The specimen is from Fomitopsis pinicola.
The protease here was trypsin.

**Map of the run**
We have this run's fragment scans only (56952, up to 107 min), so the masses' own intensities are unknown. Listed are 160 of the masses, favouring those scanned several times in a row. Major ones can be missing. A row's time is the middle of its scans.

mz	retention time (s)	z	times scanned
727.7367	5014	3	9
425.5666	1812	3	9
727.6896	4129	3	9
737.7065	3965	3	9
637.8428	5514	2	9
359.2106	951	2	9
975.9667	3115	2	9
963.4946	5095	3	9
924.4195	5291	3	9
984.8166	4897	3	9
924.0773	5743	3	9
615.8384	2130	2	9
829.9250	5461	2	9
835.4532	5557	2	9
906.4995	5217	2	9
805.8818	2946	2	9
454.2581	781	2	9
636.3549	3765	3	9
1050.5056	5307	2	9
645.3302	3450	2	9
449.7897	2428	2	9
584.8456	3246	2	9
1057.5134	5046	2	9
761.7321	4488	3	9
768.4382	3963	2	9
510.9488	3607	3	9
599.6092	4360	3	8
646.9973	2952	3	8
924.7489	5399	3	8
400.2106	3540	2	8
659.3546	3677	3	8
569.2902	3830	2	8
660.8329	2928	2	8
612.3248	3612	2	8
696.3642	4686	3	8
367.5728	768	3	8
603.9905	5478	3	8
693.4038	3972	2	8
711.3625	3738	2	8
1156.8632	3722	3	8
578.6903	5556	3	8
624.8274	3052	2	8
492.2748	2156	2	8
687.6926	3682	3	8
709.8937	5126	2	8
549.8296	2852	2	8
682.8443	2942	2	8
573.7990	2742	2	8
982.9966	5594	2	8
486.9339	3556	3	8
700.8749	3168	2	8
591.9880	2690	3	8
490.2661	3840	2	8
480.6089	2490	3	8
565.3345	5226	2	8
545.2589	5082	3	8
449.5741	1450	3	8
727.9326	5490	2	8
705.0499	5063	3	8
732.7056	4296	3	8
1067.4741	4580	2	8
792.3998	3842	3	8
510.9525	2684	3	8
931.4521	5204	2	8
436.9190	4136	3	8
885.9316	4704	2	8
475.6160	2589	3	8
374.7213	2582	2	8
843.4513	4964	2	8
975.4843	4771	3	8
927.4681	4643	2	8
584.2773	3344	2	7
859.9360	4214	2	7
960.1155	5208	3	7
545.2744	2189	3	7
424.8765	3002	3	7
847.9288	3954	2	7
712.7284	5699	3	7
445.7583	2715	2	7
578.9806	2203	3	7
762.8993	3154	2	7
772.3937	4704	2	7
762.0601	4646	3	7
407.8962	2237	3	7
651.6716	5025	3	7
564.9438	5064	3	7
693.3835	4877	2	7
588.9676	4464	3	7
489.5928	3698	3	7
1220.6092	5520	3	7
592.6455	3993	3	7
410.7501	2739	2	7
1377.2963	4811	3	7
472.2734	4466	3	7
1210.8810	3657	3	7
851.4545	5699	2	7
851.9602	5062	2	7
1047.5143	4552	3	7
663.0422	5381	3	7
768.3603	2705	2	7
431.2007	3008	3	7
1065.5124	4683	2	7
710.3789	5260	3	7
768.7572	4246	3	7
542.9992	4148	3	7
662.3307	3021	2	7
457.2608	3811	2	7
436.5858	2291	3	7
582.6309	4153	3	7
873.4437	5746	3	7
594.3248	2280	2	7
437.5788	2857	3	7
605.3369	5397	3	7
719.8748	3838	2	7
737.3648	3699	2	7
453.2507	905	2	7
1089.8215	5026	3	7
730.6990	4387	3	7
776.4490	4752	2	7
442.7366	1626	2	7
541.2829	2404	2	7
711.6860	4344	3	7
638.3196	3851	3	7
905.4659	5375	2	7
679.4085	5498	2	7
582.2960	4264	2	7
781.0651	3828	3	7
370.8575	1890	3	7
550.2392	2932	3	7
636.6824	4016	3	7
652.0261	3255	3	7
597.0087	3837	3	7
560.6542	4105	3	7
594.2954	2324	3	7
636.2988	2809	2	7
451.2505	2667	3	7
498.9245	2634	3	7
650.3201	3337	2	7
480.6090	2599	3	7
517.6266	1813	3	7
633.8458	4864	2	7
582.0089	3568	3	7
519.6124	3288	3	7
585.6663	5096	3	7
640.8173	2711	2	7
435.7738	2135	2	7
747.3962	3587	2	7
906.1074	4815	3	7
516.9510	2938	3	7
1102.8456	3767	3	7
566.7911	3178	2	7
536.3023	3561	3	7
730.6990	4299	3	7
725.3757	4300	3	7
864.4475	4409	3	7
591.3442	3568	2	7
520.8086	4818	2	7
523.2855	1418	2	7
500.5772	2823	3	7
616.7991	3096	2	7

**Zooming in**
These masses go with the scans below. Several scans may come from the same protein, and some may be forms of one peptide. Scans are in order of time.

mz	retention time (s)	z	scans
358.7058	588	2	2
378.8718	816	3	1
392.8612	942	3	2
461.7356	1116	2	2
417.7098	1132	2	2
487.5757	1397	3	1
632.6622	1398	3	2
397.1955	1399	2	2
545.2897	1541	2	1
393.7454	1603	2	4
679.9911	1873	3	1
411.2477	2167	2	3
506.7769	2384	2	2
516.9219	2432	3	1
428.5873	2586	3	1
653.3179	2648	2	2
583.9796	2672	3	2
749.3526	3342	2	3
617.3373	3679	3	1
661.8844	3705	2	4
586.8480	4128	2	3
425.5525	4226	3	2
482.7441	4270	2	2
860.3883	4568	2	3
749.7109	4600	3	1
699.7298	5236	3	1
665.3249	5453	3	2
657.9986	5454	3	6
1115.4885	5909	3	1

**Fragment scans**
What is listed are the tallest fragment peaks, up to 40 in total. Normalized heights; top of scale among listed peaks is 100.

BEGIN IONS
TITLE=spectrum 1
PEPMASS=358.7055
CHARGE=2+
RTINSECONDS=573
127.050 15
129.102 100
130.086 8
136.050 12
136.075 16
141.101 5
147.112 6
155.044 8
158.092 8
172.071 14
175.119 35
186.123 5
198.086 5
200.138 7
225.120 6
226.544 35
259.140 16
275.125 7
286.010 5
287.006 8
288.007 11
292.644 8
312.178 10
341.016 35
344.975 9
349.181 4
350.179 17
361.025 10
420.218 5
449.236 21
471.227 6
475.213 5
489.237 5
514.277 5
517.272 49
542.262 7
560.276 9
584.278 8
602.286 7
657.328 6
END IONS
Peak labels: none
Interpretation: no peptide assigned

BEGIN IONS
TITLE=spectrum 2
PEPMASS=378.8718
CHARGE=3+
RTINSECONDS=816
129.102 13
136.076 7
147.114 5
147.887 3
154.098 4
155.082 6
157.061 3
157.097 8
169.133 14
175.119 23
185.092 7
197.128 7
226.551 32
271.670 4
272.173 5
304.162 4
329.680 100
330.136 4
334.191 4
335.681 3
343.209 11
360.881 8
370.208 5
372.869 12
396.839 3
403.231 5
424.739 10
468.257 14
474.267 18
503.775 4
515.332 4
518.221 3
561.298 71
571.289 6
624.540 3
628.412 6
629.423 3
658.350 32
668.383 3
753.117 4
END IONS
Peak labels: 175.119 = y_1 +R, 272.173 = y_2 +P, 343.209 = y_6(2+), 424.739 = y_7(2+) +Y, 468.257 = y_8(2+) +S, 503.775 = y_9(2+) +A, 668.383 = y_6-NH3, 372.869 = precursor-H2O(3+), 136.076 = imm Y
Interpretation: QASYSAVRPR [fairly high]
Looks chimeric with: VPSAVER, 2+, precursor 379.21. Ions: 197.128 = b_2, 304.162 = y_2, 403.231 = y_3, 474.267 = y_4, 561.298 = y_5, 658.350 = y_6

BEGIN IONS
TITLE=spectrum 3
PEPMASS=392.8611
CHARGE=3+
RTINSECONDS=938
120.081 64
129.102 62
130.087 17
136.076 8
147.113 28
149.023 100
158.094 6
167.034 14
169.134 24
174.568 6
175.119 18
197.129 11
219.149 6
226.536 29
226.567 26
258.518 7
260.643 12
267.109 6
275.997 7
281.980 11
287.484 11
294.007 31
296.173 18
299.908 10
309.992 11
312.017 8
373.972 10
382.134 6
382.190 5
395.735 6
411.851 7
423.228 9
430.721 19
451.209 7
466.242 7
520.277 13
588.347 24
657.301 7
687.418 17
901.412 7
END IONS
Peak labels: 147.113 = y_1 +K, 423.228 = y_3 +FE, 520.277 = y_4 +P, 260.643 = y_4(2+), 657.301 = b_5, 901.412 = b_7 +PF, 451.209 = b_7(2+), 129.102 = y_1-H2O, 130.087 = y_1-NH3, 382.134 = internal DEH, 382.190 = internal HPF, 120.081 = imm F
Interpretation: FKDEHPFEK [high]

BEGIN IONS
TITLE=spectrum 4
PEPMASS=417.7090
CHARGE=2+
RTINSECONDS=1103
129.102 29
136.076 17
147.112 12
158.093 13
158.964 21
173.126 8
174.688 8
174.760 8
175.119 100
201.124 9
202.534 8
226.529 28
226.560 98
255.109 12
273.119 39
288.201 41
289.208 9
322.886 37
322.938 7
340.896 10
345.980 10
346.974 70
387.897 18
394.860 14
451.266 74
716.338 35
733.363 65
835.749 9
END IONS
Peak labels: none
Interpretation: none found

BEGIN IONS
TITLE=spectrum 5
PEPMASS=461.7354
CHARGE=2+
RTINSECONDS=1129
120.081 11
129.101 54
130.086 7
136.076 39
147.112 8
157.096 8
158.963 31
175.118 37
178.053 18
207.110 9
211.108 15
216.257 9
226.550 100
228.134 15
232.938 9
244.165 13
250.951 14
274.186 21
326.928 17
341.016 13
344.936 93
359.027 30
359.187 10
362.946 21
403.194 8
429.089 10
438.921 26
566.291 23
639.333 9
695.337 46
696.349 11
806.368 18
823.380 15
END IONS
Peak labels: 175.118 = y_1 +R, 274.186 = y_2 +V, 566.291 = y_4 +YE, 695.337 = y_5 +E, 823.380 = y_6 +Q, 228.134 = b_2 +VQ, 806.368 = y_6-NH3, 403.194 = y_6-H2O(2+), 211.108 = b_2-NH3, 136.076 = imm Y
Interpretation: VQEYEVR [high]

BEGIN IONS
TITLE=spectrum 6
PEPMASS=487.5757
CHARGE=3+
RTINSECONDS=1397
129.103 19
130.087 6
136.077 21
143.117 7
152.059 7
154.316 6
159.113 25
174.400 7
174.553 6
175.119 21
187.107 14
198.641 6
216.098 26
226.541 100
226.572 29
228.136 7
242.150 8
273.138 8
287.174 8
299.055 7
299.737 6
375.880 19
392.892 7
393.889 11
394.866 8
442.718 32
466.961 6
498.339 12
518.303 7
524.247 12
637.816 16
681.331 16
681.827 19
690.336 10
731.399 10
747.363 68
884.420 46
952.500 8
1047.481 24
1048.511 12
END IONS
Peak labels: 175.119 = y_1 +R, 518.303 = y_4 +ELT, 690.336 = y_6 +GD, 747.363 = y_7 +G, 884.420 = y_8 +H, 442.718 = y_8(2+), 1047.481 = y_9 +Y, 524.247 = y_9(2+), 637.816 = y_12(2+) +GAV, 681.331 = y_13(2+) +S, 187.107 = b_2 +VS, 159.113 = a_2, 216.098 = internal SGA, 228.136 = internal GAV, 136.077 = imm Y, 681.827 = y_13(2+)+i
Interpretation: VSGAVYHGGDELTR [high]

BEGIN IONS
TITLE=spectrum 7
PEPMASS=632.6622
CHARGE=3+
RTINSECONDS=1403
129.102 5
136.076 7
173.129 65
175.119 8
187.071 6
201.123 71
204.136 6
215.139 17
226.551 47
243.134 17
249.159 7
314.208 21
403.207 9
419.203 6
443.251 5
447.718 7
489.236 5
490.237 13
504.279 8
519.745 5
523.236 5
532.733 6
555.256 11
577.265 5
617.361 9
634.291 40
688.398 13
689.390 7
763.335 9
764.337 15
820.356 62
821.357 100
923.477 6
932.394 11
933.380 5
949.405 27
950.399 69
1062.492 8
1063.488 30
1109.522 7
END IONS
Peak labels: 204.136 = y_2 +GK, 504.279 = y_6, 617.361 = y_7 +L, 688.398 = y_8 +A, 419.203 = b_7(2+), 447.718 = b_8(2+) +G, 1109.522 = b_10 +TN, 555.256 = b_10(2+), 129.102 = y_1-H2O, 489.236 = b_9-H2O(2+)
Interpretation: TSVHHFQGTNVALGTAAGK [fairly high]
Looks chimeric with: SLLEGEGSSGGGGR, 2+, precursor 631.80. Ions: 175.119 = y_1, 201.123 = b_2, 314.208 = b_3, 403.207 = y_5, 443.251 = b_4, 490.237 = y_6, 577.265 = y_7, 634.291 = y_8, 763.335 = y_9, 820.356 = y_10

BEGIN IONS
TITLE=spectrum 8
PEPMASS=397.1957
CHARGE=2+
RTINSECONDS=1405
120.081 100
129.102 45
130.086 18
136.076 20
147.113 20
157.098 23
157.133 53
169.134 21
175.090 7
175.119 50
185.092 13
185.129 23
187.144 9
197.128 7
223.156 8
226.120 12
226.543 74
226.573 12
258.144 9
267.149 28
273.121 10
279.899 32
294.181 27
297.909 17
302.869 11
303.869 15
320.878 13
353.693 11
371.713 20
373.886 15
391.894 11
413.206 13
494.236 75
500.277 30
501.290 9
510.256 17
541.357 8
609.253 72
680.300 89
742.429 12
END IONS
Peak labels: 175.119 = y_1 +R, 494.236 = y_4 +GFD, 680.300 = y_6 +AD, 185.129 = b_2 +IA, 273.121 = y_2-NH3, 157.133 = a_2, 120.081 = imm F
Interpretation: IADGFDR [fairly high]

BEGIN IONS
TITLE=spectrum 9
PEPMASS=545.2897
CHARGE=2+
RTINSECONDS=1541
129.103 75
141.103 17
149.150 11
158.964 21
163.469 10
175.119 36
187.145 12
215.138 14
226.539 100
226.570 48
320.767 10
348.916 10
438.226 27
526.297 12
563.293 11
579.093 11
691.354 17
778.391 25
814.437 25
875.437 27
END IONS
Peak labels: 175.119 = y_1 +R, 563.293 = y_5, 691.354 = y_7 +GA, 778.391 = y_8 +S, 875.437 = y_9 +P, 438.226 = y_9(2+), 215.138 = b_2 +LT, 187.145 = a_2
Interpretation: LTPSGAGTMVR [high]

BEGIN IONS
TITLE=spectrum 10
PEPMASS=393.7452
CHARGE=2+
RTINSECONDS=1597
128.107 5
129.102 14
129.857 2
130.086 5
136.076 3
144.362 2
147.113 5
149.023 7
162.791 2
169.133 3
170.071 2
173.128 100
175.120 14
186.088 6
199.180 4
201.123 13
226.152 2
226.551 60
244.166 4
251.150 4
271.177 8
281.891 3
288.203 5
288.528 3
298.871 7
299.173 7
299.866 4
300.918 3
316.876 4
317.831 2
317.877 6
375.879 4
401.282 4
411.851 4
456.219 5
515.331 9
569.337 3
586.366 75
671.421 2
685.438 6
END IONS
Peak labels: 175.120 = y_1 +R, 288.203 = y_2 +I, 401.282 = y_3 +I, 515.331 = y_4 +N, 586.366 = y_5 +A, 685.438 = y_6 +V, 201.123 = b_2 +TV, 271.177 = y_2-NH3, 569.337 = y_5-NH3, 173.128 = a_2, 244.166 = a_3, 186.088 = internal AN, 299.173 = internal ANI
Interpretation: TVANIIR [fairly high]

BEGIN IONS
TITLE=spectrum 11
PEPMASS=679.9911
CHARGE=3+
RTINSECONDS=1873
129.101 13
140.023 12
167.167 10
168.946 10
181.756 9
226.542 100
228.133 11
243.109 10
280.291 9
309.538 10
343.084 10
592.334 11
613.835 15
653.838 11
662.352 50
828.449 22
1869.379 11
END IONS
Peak labels: 592.334 = y_6, 828.449 = y_8 +HV, 613.835 = y_12(2+), 662.352 = y_13(2+) +P, 129.101 = y_1-H2O, 653.838 = y_13-NH3(2+), 243.109 = internal GGQ
Interpretation: GGEDGGQNPGNNLHVSGLSTK [low]

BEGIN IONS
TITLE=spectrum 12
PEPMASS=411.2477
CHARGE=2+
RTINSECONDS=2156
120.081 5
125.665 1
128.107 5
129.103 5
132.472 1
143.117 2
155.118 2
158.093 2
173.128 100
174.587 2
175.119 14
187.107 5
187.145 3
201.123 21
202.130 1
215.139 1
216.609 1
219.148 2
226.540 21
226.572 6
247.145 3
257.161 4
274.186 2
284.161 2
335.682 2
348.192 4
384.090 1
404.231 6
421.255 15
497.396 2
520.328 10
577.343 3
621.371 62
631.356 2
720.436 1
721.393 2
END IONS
Peak labels: 175.119 = y_1 +R, 274.186 = y_2 +V, 421.255 = y_3 +F, 520.328 = y_4 +V, 621.371 = y_5 +T, 720.436 = y_6 +V, 201.123 = b_2 +TV, 158.093 = y_1-NH3, 257.161 = y_2-NH3, 404.231 = y_3-NH3, 284.161 = b_3-H2O, 173.128 = a_2, 219.148 = internal VF-CO, 247.145 = internal VF, 348.192 = internal TVF, 120.081 = imm F
Interpretation: TVTVFVR [high]

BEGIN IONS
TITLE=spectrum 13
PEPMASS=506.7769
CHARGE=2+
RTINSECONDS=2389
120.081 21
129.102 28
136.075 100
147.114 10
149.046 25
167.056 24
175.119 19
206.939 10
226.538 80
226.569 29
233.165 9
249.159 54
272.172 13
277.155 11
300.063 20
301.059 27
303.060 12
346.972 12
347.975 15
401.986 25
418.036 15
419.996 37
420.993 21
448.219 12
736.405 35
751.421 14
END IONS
Peak labels: none
Interpretation: unknown

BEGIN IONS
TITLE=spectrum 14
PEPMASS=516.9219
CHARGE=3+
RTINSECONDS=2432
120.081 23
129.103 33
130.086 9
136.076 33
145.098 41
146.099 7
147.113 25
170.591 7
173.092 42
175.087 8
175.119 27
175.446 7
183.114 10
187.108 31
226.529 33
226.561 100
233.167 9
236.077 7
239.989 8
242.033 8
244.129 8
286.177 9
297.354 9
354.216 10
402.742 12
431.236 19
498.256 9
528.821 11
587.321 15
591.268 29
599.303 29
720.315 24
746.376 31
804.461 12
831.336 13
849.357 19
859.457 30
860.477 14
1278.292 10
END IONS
Peak labels: 175.119 = y_1 +R, 431.236 = y_4 +ANA, 591.268 = y_5 +C[Carbamidomethyl], 720.315 = y_6 +E, 849.357 = y_7 +E, 244.129 = b_2 +DK, 587.321 = b_5 +MLV, 831.336 = y_7-H2O
Interpretation: DKMLVIEEC[Carbamidomethyl]ANAR [high]
Looks chimeric with: TALFTSTYK, 2+, precursor 516.27. Ions: 147.113 = y_1, 173.092 = b_2, 286.177 = b_3, 498.256 = y_4, 599.303 = y_5, 746.376 = y_6, 859.457 = y_7

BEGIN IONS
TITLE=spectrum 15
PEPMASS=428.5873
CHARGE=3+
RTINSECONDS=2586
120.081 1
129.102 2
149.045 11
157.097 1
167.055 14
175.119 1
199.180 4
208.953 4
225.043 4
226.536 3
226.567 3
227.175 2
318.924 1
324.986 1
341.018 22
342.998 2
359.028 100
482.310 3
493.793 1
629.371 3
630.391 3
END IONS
Peak labels: 175.119 = y_1 +R, 482.310 = y_4 +PLP, 493.793 = y_9(2+), 157.097 = a_2, 120.081 = imm F
Interpretation: SPLASFAKPLPR [fairly high]

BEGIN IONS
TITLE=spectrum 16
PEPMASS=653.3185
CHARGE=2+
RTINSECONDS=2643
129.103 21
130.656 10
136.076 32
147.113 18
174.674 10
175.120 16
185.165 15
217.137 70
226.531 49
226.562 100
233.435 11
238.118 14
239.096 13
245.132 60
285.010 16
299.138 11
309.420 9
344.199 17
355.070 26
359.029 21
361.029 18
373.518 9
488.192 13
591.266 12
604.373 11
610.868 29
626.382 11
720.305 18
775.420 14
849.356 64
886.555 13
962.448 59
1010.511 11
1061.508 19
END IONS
Relative to scan 14, this peptide measures about 243.12 Da lighter. Recurring here: that scan's y_1, y_5, y_6 and y_7. Shifted by that mass: that scan's b_5 to 344.199 (b_3 here).
Peak labels: 175.120 = y_1 +R, 591.266 = y_5, 720.305 = y_6 +E, 849.356 = y_7 +E, 962.448 = y_8 +I, 1061.508 = y_9 +V, 245.132 = b_2 +ML, 344.199 = b_3 +V, 217.137 = a_2
Interpretation: MLVIEEC[Carbamidomethyl]ANAR [high]

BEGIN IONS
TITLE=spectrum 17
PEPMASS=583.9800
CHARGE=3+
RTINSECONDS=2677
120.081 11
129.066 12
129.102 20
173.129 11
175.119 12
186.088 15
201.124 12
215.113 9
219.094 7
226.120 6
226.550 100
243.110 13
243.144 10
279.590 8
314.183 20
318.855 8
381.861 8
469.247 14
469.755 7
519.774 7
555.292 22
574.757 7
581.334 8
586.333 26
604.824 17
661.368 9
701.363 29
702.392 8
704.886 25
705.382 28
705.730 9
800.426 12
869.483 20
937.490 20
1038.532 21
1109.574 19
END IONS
Peak labels: 175.119 = y_1 +R, 586.333 = y_5, 701.363 = y_6 +D, 800.426 = y_7 +V, 937.490 = y_8 +H, 469.247 = y_8(2+), 1038.532 = y_9 +T, 519.774 = y_9(2+), 1109.574 = y_10 +A, 555.292 = y_10(2+), 604.824 = y_11(2+) +V, 661.368 = y_12(2+) +I, 704.886 = y_13(2+) +S, 129.066 = b_2 +AG, 186.088 = b_3 +G, 243.110 = b_4 +G, 215.113 = a_4, 173.129 = internal SI-CO, 201.124 = internal SI, 705.382 = y_13(2+)+i
Interpretation: AGGGVSIVATHVDSPNLR [high]

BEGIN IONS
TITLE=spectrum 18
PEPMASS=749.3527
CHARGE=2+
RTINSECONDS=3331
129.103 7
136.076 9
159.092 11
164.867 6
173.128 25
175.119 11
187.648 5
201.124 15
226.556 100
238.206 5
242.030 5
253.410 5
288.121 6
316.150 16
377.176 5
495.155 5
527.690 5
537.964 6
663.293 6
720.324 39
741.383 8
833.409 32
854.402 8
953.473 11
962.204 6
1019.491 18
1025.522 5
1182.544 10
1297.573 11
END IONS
Peak labels: 175.119 = y_1 +R, 663.293 = y_6, 720.324 = y_7 +G, 833.409 = y_8 +L, 1019.491 = y_9 +W, 1182.544 = y_10 +Y, 1297.573 = y_11 +D, 201.124 = b_2 +TV, 316.150 = b_3 +D, 173.128 = a_2, 136.076 = imm Y, 159.092 = imm W
Interpretation: TVDYWLGGNTSER [high]

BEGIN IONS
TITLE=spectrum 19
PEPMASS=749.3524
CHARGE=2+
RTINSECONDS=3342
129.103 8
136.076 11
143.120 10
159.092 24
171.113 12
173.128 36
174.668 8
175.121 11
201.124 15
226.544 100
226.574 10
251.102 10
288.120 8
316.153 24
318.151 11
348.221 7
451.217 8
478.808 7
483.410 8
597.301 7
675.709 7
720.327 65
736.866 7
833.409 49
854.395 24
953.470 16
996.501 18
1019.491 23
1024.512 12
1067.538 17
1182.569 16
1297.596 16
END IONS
Same precursor as scan 18 and at about the same time. Recurring here: that scan's b_2, b_3, y_1, y_7, y_8, y_9, y_10 and y_11.
Peak labels: 175.121 = y_1 +R, 720.327 = y_7, 833.409 = y_8 +L, 1019.491 = y_9 +W, 1182.569 = y_10 +Y, 1297.596 = y_11 +D, 201.124 = b_2 +TV, 316.153 = b_3 +D, 173.128 = a_2, 143.120 = internal LG-CO, 171.113 = internal LG, 136.076 = imm Y, 159.092 = imm W
Interpretation: TVDYWLGGNTSER [high]

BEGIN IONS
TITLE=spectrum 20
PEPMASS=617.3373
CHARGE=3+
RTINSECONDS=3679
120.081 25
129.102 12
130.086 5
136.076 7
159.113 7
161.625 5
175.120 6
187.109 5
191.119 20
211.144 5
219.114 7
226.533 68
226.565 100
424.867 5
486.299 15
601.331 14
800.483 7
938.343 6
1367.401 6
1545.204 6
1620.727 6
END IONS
Peak labels: none
Interpretation: none found

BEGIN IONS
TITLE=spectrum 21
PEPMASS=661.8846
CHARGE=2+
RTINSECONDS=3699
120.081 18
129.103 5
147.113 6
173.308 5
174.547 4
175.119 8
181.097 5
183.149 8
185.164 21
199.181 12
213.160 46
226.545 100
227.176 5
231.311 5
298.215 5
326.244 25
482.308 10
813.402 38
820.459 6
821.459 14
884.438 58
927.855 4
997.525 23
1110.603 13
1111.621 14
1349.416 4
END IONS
Peak labels: 175.119 = y_1 +R, 482.308 = y_4 +PPL, 813.402 = y_7 +GNC[Carbamidomethyl], 884.438 = y_8 +A, 997.525 = y_9 +I, 1110.603 = y_10 +L, 213.160 = b_2 +LV, 326.244 = b_3 +L, 185.164 = a_2, 199.181 = internal LI-CO, 227.176 = internal LI, 298.215 = internal LIA
Interpretation: LVLIAGNC[Carbamidomethyl]PPLR [high]

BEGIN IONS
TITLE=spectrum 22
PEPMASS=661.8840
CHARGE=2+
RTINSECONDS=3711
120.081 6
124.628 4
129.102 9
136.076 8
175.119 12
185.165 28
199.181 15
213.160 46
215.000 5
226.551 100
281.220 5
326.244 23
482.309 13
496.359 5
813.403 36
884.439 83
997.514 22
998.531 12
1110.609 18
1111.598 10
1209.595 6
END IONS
Same precursor as scan 21 and at about the same time. Recurring here: that scan's b_2, b_3, y_1, y_4, y_7, y_8 and y_10.
Peak labels: 175.119 = y_1 +R, 482.309 = y_4 +PPL, 813.403 = y_7 +GNC[Carbamidomethyl], 884.439 = y_8 +A, 1110.609 = y_10 +LI, 213.160 = b_2 +LV, 326.244 = b_3 +L, 185.165 = a_2
Interpretation: LVLIAGNC[Carbamidomethyl]PPLR [high]

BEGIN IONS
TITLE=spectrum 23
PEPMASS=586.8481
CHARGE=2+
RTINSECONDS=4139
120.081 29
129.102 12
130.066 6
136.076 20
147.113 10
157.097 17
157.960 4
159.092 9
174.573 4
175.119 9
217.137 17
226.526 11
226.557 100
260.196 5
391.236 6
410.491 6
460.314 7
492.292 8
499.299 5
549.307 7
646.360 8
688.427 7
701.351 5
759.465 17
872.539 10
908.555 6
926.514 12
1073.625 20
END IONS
Peak labels: 147.113 = y_1 +K, 260.196 = y_2 +I, 460.314 = y_4 +SL, 688.427 = y_6 +DI, 759.465 = y_7 +A, 872.539 = y_8 +L, 1073.625 = y_11 +GGS, 157.097 = b_2 +VG, 129.102 = a_2
Interpretation: VGGSLADISLIK [high]

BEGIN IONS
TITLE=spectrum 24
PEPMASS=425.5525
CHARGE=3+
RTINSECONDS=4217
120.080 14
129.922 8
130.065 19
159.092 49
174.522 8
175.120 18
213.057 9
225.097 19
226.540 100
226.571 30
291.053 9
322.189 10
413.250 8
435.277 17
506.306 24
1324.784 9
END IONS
Peak labels: 175.120 = y_1 +R, 322.189 = y_2 +F, 435.277 = y_3 +L, 506.306 = y_4 +A, 225.097 = b_2 +SH, 120.080 = imm F, 159.092 = imm W
Interpretation: SHWTAWALFR [high]

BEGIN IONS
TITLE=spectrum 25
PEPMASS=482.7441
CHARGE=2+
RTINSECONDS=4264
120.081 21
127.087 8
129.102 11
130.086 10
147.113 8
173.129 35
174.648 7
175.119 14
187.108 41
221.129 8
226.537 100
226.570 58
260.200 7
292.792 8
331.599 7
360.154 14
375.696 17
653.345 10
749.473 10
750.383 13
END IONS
Peak labels: 147.113 = y_1 +K, 260.200 = y_2 +I, 653.345 = y_5 +FDM, 750.383 = y_6 +P, 375.696 = y_6(2+), 129.102 = y_1-H2O, 130.086 = y_1-NH3, 187.108 = a_2, 360.154 = internal PFD, 120.081 = imm F
Interpretation: DVPFDMIK [fairly high]

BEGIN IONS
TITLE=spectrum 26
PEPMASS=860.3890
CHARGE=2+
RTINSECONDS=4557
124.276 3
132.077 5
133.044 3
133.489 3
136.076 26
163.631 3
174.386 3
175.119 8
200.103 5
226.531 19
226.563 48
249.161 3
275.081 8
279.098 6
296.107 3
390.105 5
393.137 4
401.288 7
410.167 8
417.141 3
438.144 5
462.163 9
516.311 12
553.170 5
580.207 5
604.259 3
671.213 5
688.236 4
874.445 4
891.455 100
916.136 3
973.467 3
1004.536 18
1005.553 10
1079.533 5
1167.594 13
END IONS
Peak labels: 175.119 = y_1 +R, 401.288 = y_3 +II, 516.311 = y_4 +D, 891.455 = y_7 +PYD, 1004.536 = y_8 +I, 1167.594 = y_9 +Y, 279.098 = b_2 +YD, 393.137 = b_3 +N, 553.170 = b_4 +C[Carbamidomethyl], 874.445 = y_7-NH3, 275.081 = internal NC[Carbamidomethyl], 390.105 = internal DNC[Carbamidomethyl], 438.144 = internal NC[Carbamidomethyl]Y, 604.259 = internal PYDDI, 133.044 = imm C(cam), 136.076 = imm Y
Interpretation: YDNC[Carbamidomethyl]YIPYDDIIR [high]

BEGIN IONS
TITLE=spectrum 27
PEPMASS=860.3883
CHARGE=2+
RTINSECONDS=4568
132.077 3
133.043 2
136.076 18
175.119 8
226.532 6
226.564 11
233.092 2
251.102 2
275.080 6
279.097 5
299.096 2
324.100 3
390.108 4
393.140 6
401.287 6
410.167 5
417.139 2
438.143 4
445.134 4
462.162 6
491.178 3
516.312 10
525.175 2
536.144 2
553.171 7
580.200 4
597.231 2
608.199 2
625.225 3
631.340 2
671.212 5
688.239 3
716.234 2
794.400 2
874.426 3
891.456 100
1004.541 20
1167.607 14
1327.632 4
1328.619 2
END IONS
The same precursor as scan 26 and at about the same time. The peaks in common include that scan's b_3, b_4, y_1, y_3, y_4, y_7, y_8 and y_9.
Peak labels: 175.119 = y_1 +R, 401.287 = y_3 +II, 516.312 = y_4 +D, 631.340 = y_5 +D, 794.400 = y_6 +Y, 891.456 = y_7 +P, 1004.541 = y_8 +I, 1167.607 = y_9 +Y, 1327.632 = y_10 +C[Carbamidomethyl], 279.097 = b_2 +YD, 393.140 = b_3 +N, 553.171 = b_4 +C[Carbamidomethyl], 716.234 = b_5 +Y, 874.426 = y_7-NH3, 536.144 = b_4-NH3, 251.102 = a_2, 525.175 = a_4, 688.239 = a_5, 275.080 = internal NC[Carbamidomethyl], 324.100 = internal C[Carbamidomethyl]Y, 390.108 = internal DNC[Carbamidomethyl], 438.143 = internal NC[Carbamidomethyl]Y, 491.178 = internal PYDD, 133.043 = imm C(cam), 136.076 = imm Y
Interpretation: YDNC[Carbamidomethyl]YIPYDDIIR [high]

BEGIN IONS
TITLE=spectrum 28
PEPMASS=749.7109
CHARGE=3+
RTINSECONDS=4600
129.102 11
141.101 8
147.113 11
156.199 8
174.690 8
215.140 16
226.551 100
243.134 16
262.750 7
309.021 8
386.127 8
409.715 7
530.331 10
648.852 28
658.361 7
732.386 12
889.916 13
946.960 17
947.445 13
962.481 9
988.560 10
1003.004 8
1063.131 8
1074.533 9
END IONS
Peak labels: 530.331 = y_4, 732.386 = y_6 +SD, 962.481 = y_8 +TE, 889.916 = y_15(2+), 1003.004 = y_17(2+) +IL, 243.134 = b_2 +EL, 215.140 = a_2
Interpretation: ELILADRDMVETESDEILR [fairly high]

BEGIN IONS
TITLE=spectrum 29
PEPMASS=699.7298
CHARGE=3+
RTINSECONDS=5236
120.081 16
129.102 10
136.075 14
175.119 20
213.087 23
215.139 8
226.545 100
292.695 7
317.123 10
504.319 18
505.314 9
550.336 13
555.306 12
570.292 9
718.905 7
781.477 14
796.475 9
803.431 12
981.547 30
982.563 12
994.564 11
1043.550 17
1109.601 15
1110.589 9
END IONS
Peak labels: 175.119 = y_1 +R, 550.336 = y_4 +YVI, 796.475 = y_6 +FV, 981.547 = y_8 +GQ, 504.319 = b_4, 803.431 = b_7 +PSD, 120.081 = imm F, 136.075 = imm Y
Interpretation: KYLVPSDLTVGQFVYVIR [fairly high]

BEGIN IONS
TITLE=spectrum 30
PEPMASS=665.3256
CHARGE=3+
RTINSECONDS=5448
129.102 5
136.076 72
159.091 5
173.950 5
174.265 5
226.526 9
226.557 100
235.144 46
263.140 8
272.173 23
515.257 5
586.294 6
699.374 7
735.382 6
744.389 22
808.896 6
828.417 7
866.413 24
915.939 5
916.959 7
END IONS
Peak labels: 272.173 = y_2 +PR, 515.257 = y_4 +NE, 586.294 = y_5 +A, 699.374 = y_6 +L, 744.389 = y_13(2+), 808.896 = y_14(2+) +E, 866.413 = y_15(2+) +D, 915.939 = y_16(2+) +V, 263.140 = b_2 +YV, 735.382 = y_13-H2O(2+), 235.144 = a_2, 136.076 = imm Y, 159.091 = imm W
Interpretation: YVDEPGILAWELANEPR with a sodium ion in place of a proton (+21.982 Da) (unlocalised) [fairly high]

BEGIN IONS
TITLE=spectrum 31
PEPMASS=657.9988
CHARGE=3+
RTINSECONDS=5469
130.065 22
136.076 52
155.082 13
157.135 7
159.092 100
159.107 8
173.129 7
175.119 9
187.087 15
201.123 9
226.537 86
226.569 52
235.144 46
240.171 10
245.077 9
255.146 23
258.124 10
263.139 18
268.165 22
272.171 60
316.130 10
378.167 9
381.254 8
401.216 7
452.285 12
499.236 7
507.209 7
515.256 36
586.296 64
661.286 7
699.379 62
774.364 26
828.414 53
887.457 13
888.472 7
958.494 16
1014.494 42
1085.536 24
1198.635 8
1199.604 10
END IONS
Compared with scan 30, this peptide measures about 21.98 Da lighter. Recurring here: that scan's b_2, y_2, y_4, y_5 and y_6.
Peak labels: 175.119 = y_1 +R, 272.171 = y_2 +P, 401.216 = y_3 +E, 515.256 = y_4 +N, 586.296 = y_5 +A, 699.379 = y_6 +L, 828.414 = y_7 +E, 1014.494 = y_8 +W, 1085.536 = y_9 +A, 1198.635 = y_10 +L, 263.139 = b_2 +YV, 378.167 = b_3 +D, 507.209 = b_4 +E, 661.286 = b_6 +PG, 774.364 = b_7 +I, 887.457 = b_8 +L, 958.494 = b_9 +A, 255.146 = y_2-NH3, 499.236 = y_8-NH3(2+), 235.144 = a_2, 155.082 = internal PG, 245.077 = internal DE, 258.124 = internal AW, 268.165 = internal PGI, 316.130 = internal WE, 452.285 = internal PGILA, 136.076 = imm Y, 159.092 = imm W
Interpretation: YVDEPGILAWELANEPR [high]

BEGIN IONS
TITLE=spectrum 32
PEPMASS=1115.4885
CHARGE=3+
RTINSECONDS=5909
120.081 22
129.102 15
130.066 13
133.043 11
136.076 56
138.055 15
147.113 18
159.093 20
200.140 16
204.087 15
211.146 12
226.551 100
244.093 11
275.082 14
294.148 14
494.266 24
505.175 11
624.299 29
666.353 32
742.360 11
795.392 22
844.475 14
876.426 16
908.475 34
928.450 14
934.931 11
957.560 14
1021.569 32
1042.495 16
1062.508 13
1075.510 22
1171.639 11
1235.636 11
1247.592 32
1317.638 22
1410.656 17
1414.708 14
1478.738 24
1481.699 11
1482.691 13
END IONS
Peak labels: 147.113 = y_1 +K, 928.450 = y_7, 1042.495 = y_8 +N, 1317.638 = y_10 +FQ, 505.175 = b_4, 129.102 = y_1-H2O, 120.081 = imm F, 133.043 = imm C(cam), 136.076 = imm Y, 159.093 = imm W
Interpretation: TC[Carbamidomethyl]QDYPGSFQNEALDAETFQNWGFDYLK [low]

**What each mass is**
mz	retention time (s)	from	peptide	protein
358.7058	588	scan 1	unassigned	-
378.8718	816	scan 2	QASYSAVRPR	Exocyst complex component SEC15 (S8FZN9)
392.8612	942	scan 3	FKDEHPFEK	Autophagy-related protein (A0A165MAX2)
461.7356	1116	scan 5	VQEYEVR	aspartyl aminopeptidase (S8EDY9)
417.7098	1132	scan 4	unassigned	-
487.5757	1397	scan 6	VSGAVYHGGDELTR	sphinganine-1-phosphate aldolase (S8EHW3)
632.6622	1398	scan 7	TSVHHFQGTNVALGTAAGK	Ribosomal protein eL8/eL30/eS12/Gadd45 domain-containing protein (S8E8F3)
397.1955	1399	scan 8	IADGFDR	T-complex protein 1 subunit epsilon (S8FIX6)
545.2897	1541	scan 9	LTPSGAGTMVR	sphinganine-1-phosphate aldolase (S8EHW3)
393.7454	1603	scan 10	TVANIIR	T-complex protein 1 subunit epsilon (S8FIX6)
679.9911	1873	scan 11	GGEDGGQNPGNNLHVSGLSTK (uncertain)	RRM domain-containing protein (S8E339), if the peptide is right
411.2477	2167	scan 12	TVTVFVR	T-complex protein 1 subunit epsilon (S8FIX6)
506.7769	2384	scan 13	unassigned	-
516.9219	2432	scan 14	DKMLVIEEC[Carbamidomethyl]ANAR	T-complex protein 1 subunit epsilon (S8FIX6)
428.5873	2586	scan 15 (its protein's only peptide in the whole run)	SPLASFAKPLPR	NAD-binding protein (S8F6Y0) (rests on one peptide)
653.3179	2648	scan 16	MLVIEEC[Carbamidomethyl]ANAR	T-complex protein 1 subunit epsilon (S8FIX6)
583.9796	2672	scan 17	AGGGVSIVATHVDSPNLR	aspartyl aminopeptidase (S8EDY9)
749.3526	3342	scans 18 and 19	TVDYWLGGNTSER	Beta-mannosidase B (A0A165SV10)
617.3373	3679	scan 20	unassigned	-
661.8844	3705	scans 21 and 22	LVLIAGNC[Carbamidomethyl]PPLR	Ribosomal protein eL8/eL30/eS12/Gadd45 domain-containing protein (S8E8F3)
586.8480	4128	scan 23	VGGSLADISLIK	T-complex protein 1 subunit epsilon (S8FIX6)
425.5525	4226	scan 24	SHWTAWALFR	Alpha-galactosidase (S8FVU1)
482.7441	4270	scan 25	DVPFDMIK	T-complex protein 1 subunit epsilon (S8FIX6)
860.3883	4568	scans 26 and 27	YDNC[Carbamidomethyl]YIPYDDIIR	Alpha-galactosidase (S8FVU1)
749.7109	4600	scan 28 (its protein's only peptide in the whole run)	ELILADRDMVETESDEILR	diphthine methyl ester synthase (S8FW14) (rests on one peptide)
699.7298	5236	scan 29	KYLVPSDLTVGQFVYVIR	Autophagy-related protein (A0A165MAX2)
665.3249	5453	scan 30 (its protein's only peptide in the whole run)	YVDEPGILAWELANEPR with a sodium ion in place of a proton (+21.982 Da) (unlocalised)	mannan endo-1,4-beta-mannosidase (S8G3S2) (rests on one peptide)
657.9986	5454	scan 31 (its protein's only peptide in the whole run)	YVDEPGILAWELANEPR	mannan endo-1,4-beta-mannosidase (S8G3S2) (rests on one peptide)
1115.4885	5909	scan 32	TC[Carbamidomethyl]QDYPGSFQNEALDAETFQNWGFDYLK (uncertain)	Alpha-galactosidase (S8FVU1), if the peptide is right

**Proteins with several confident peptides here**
- Scans 3 and 29: 2 peptides of Autophagy-related protein (DAEQUDRAFT_731380, A0A165MAX2, Daedalea quercina). These scans cover residues 5-13 and 48-65 of its 118 residues.
- Scans 5 and 17: 2 peptides of aspartyl aminopeptidase (FOMPIDRAFT_1159750, S8EDY9, Fomitopsis schrenkii). These scans cover residues 78-95 and 402-408 of its 474 residues.
- Scans 6 and 9: 2 peptides of sphinganine-1-phosphate aldolase (FOMPIDRAFT_1113557, S8EHW3, Fomitopsis schrenkii). These scans cover residues 138-151 and 513-523 of its 552 residues.
- Scans 7, 21 and 22: 2 peptides of Ribosomal protein eL8/eL30/eS12/Gadd45 domain-containing protein (FOMPIDRAFT_1162233, S8E8F3, Fomitopsis schrenkii). These scans cover residues 47-58 and 71-89 of its 115 residues.
- Scans 8, 10, 12, 14, 16, 23 and 25: 7 peptides of T-complex protein 1 subunit epsilon (FOMPIDRAFT_1120404, S8FIX6, Fomitopsis schrenkii). These scans cover residues 44-50, 134-140, 204-211, 216-227 and 370-389 of its 542 residues.
- Scans 24, 26 and 27: 2 peptides of Alpha-galactosidase (FOMPIDRAFT_53872, S8FVU1, Fomitopsis schrenkii). These scans cover residues 149-161 and 262-271 of its 438 residues. Scan 32 may belong here too.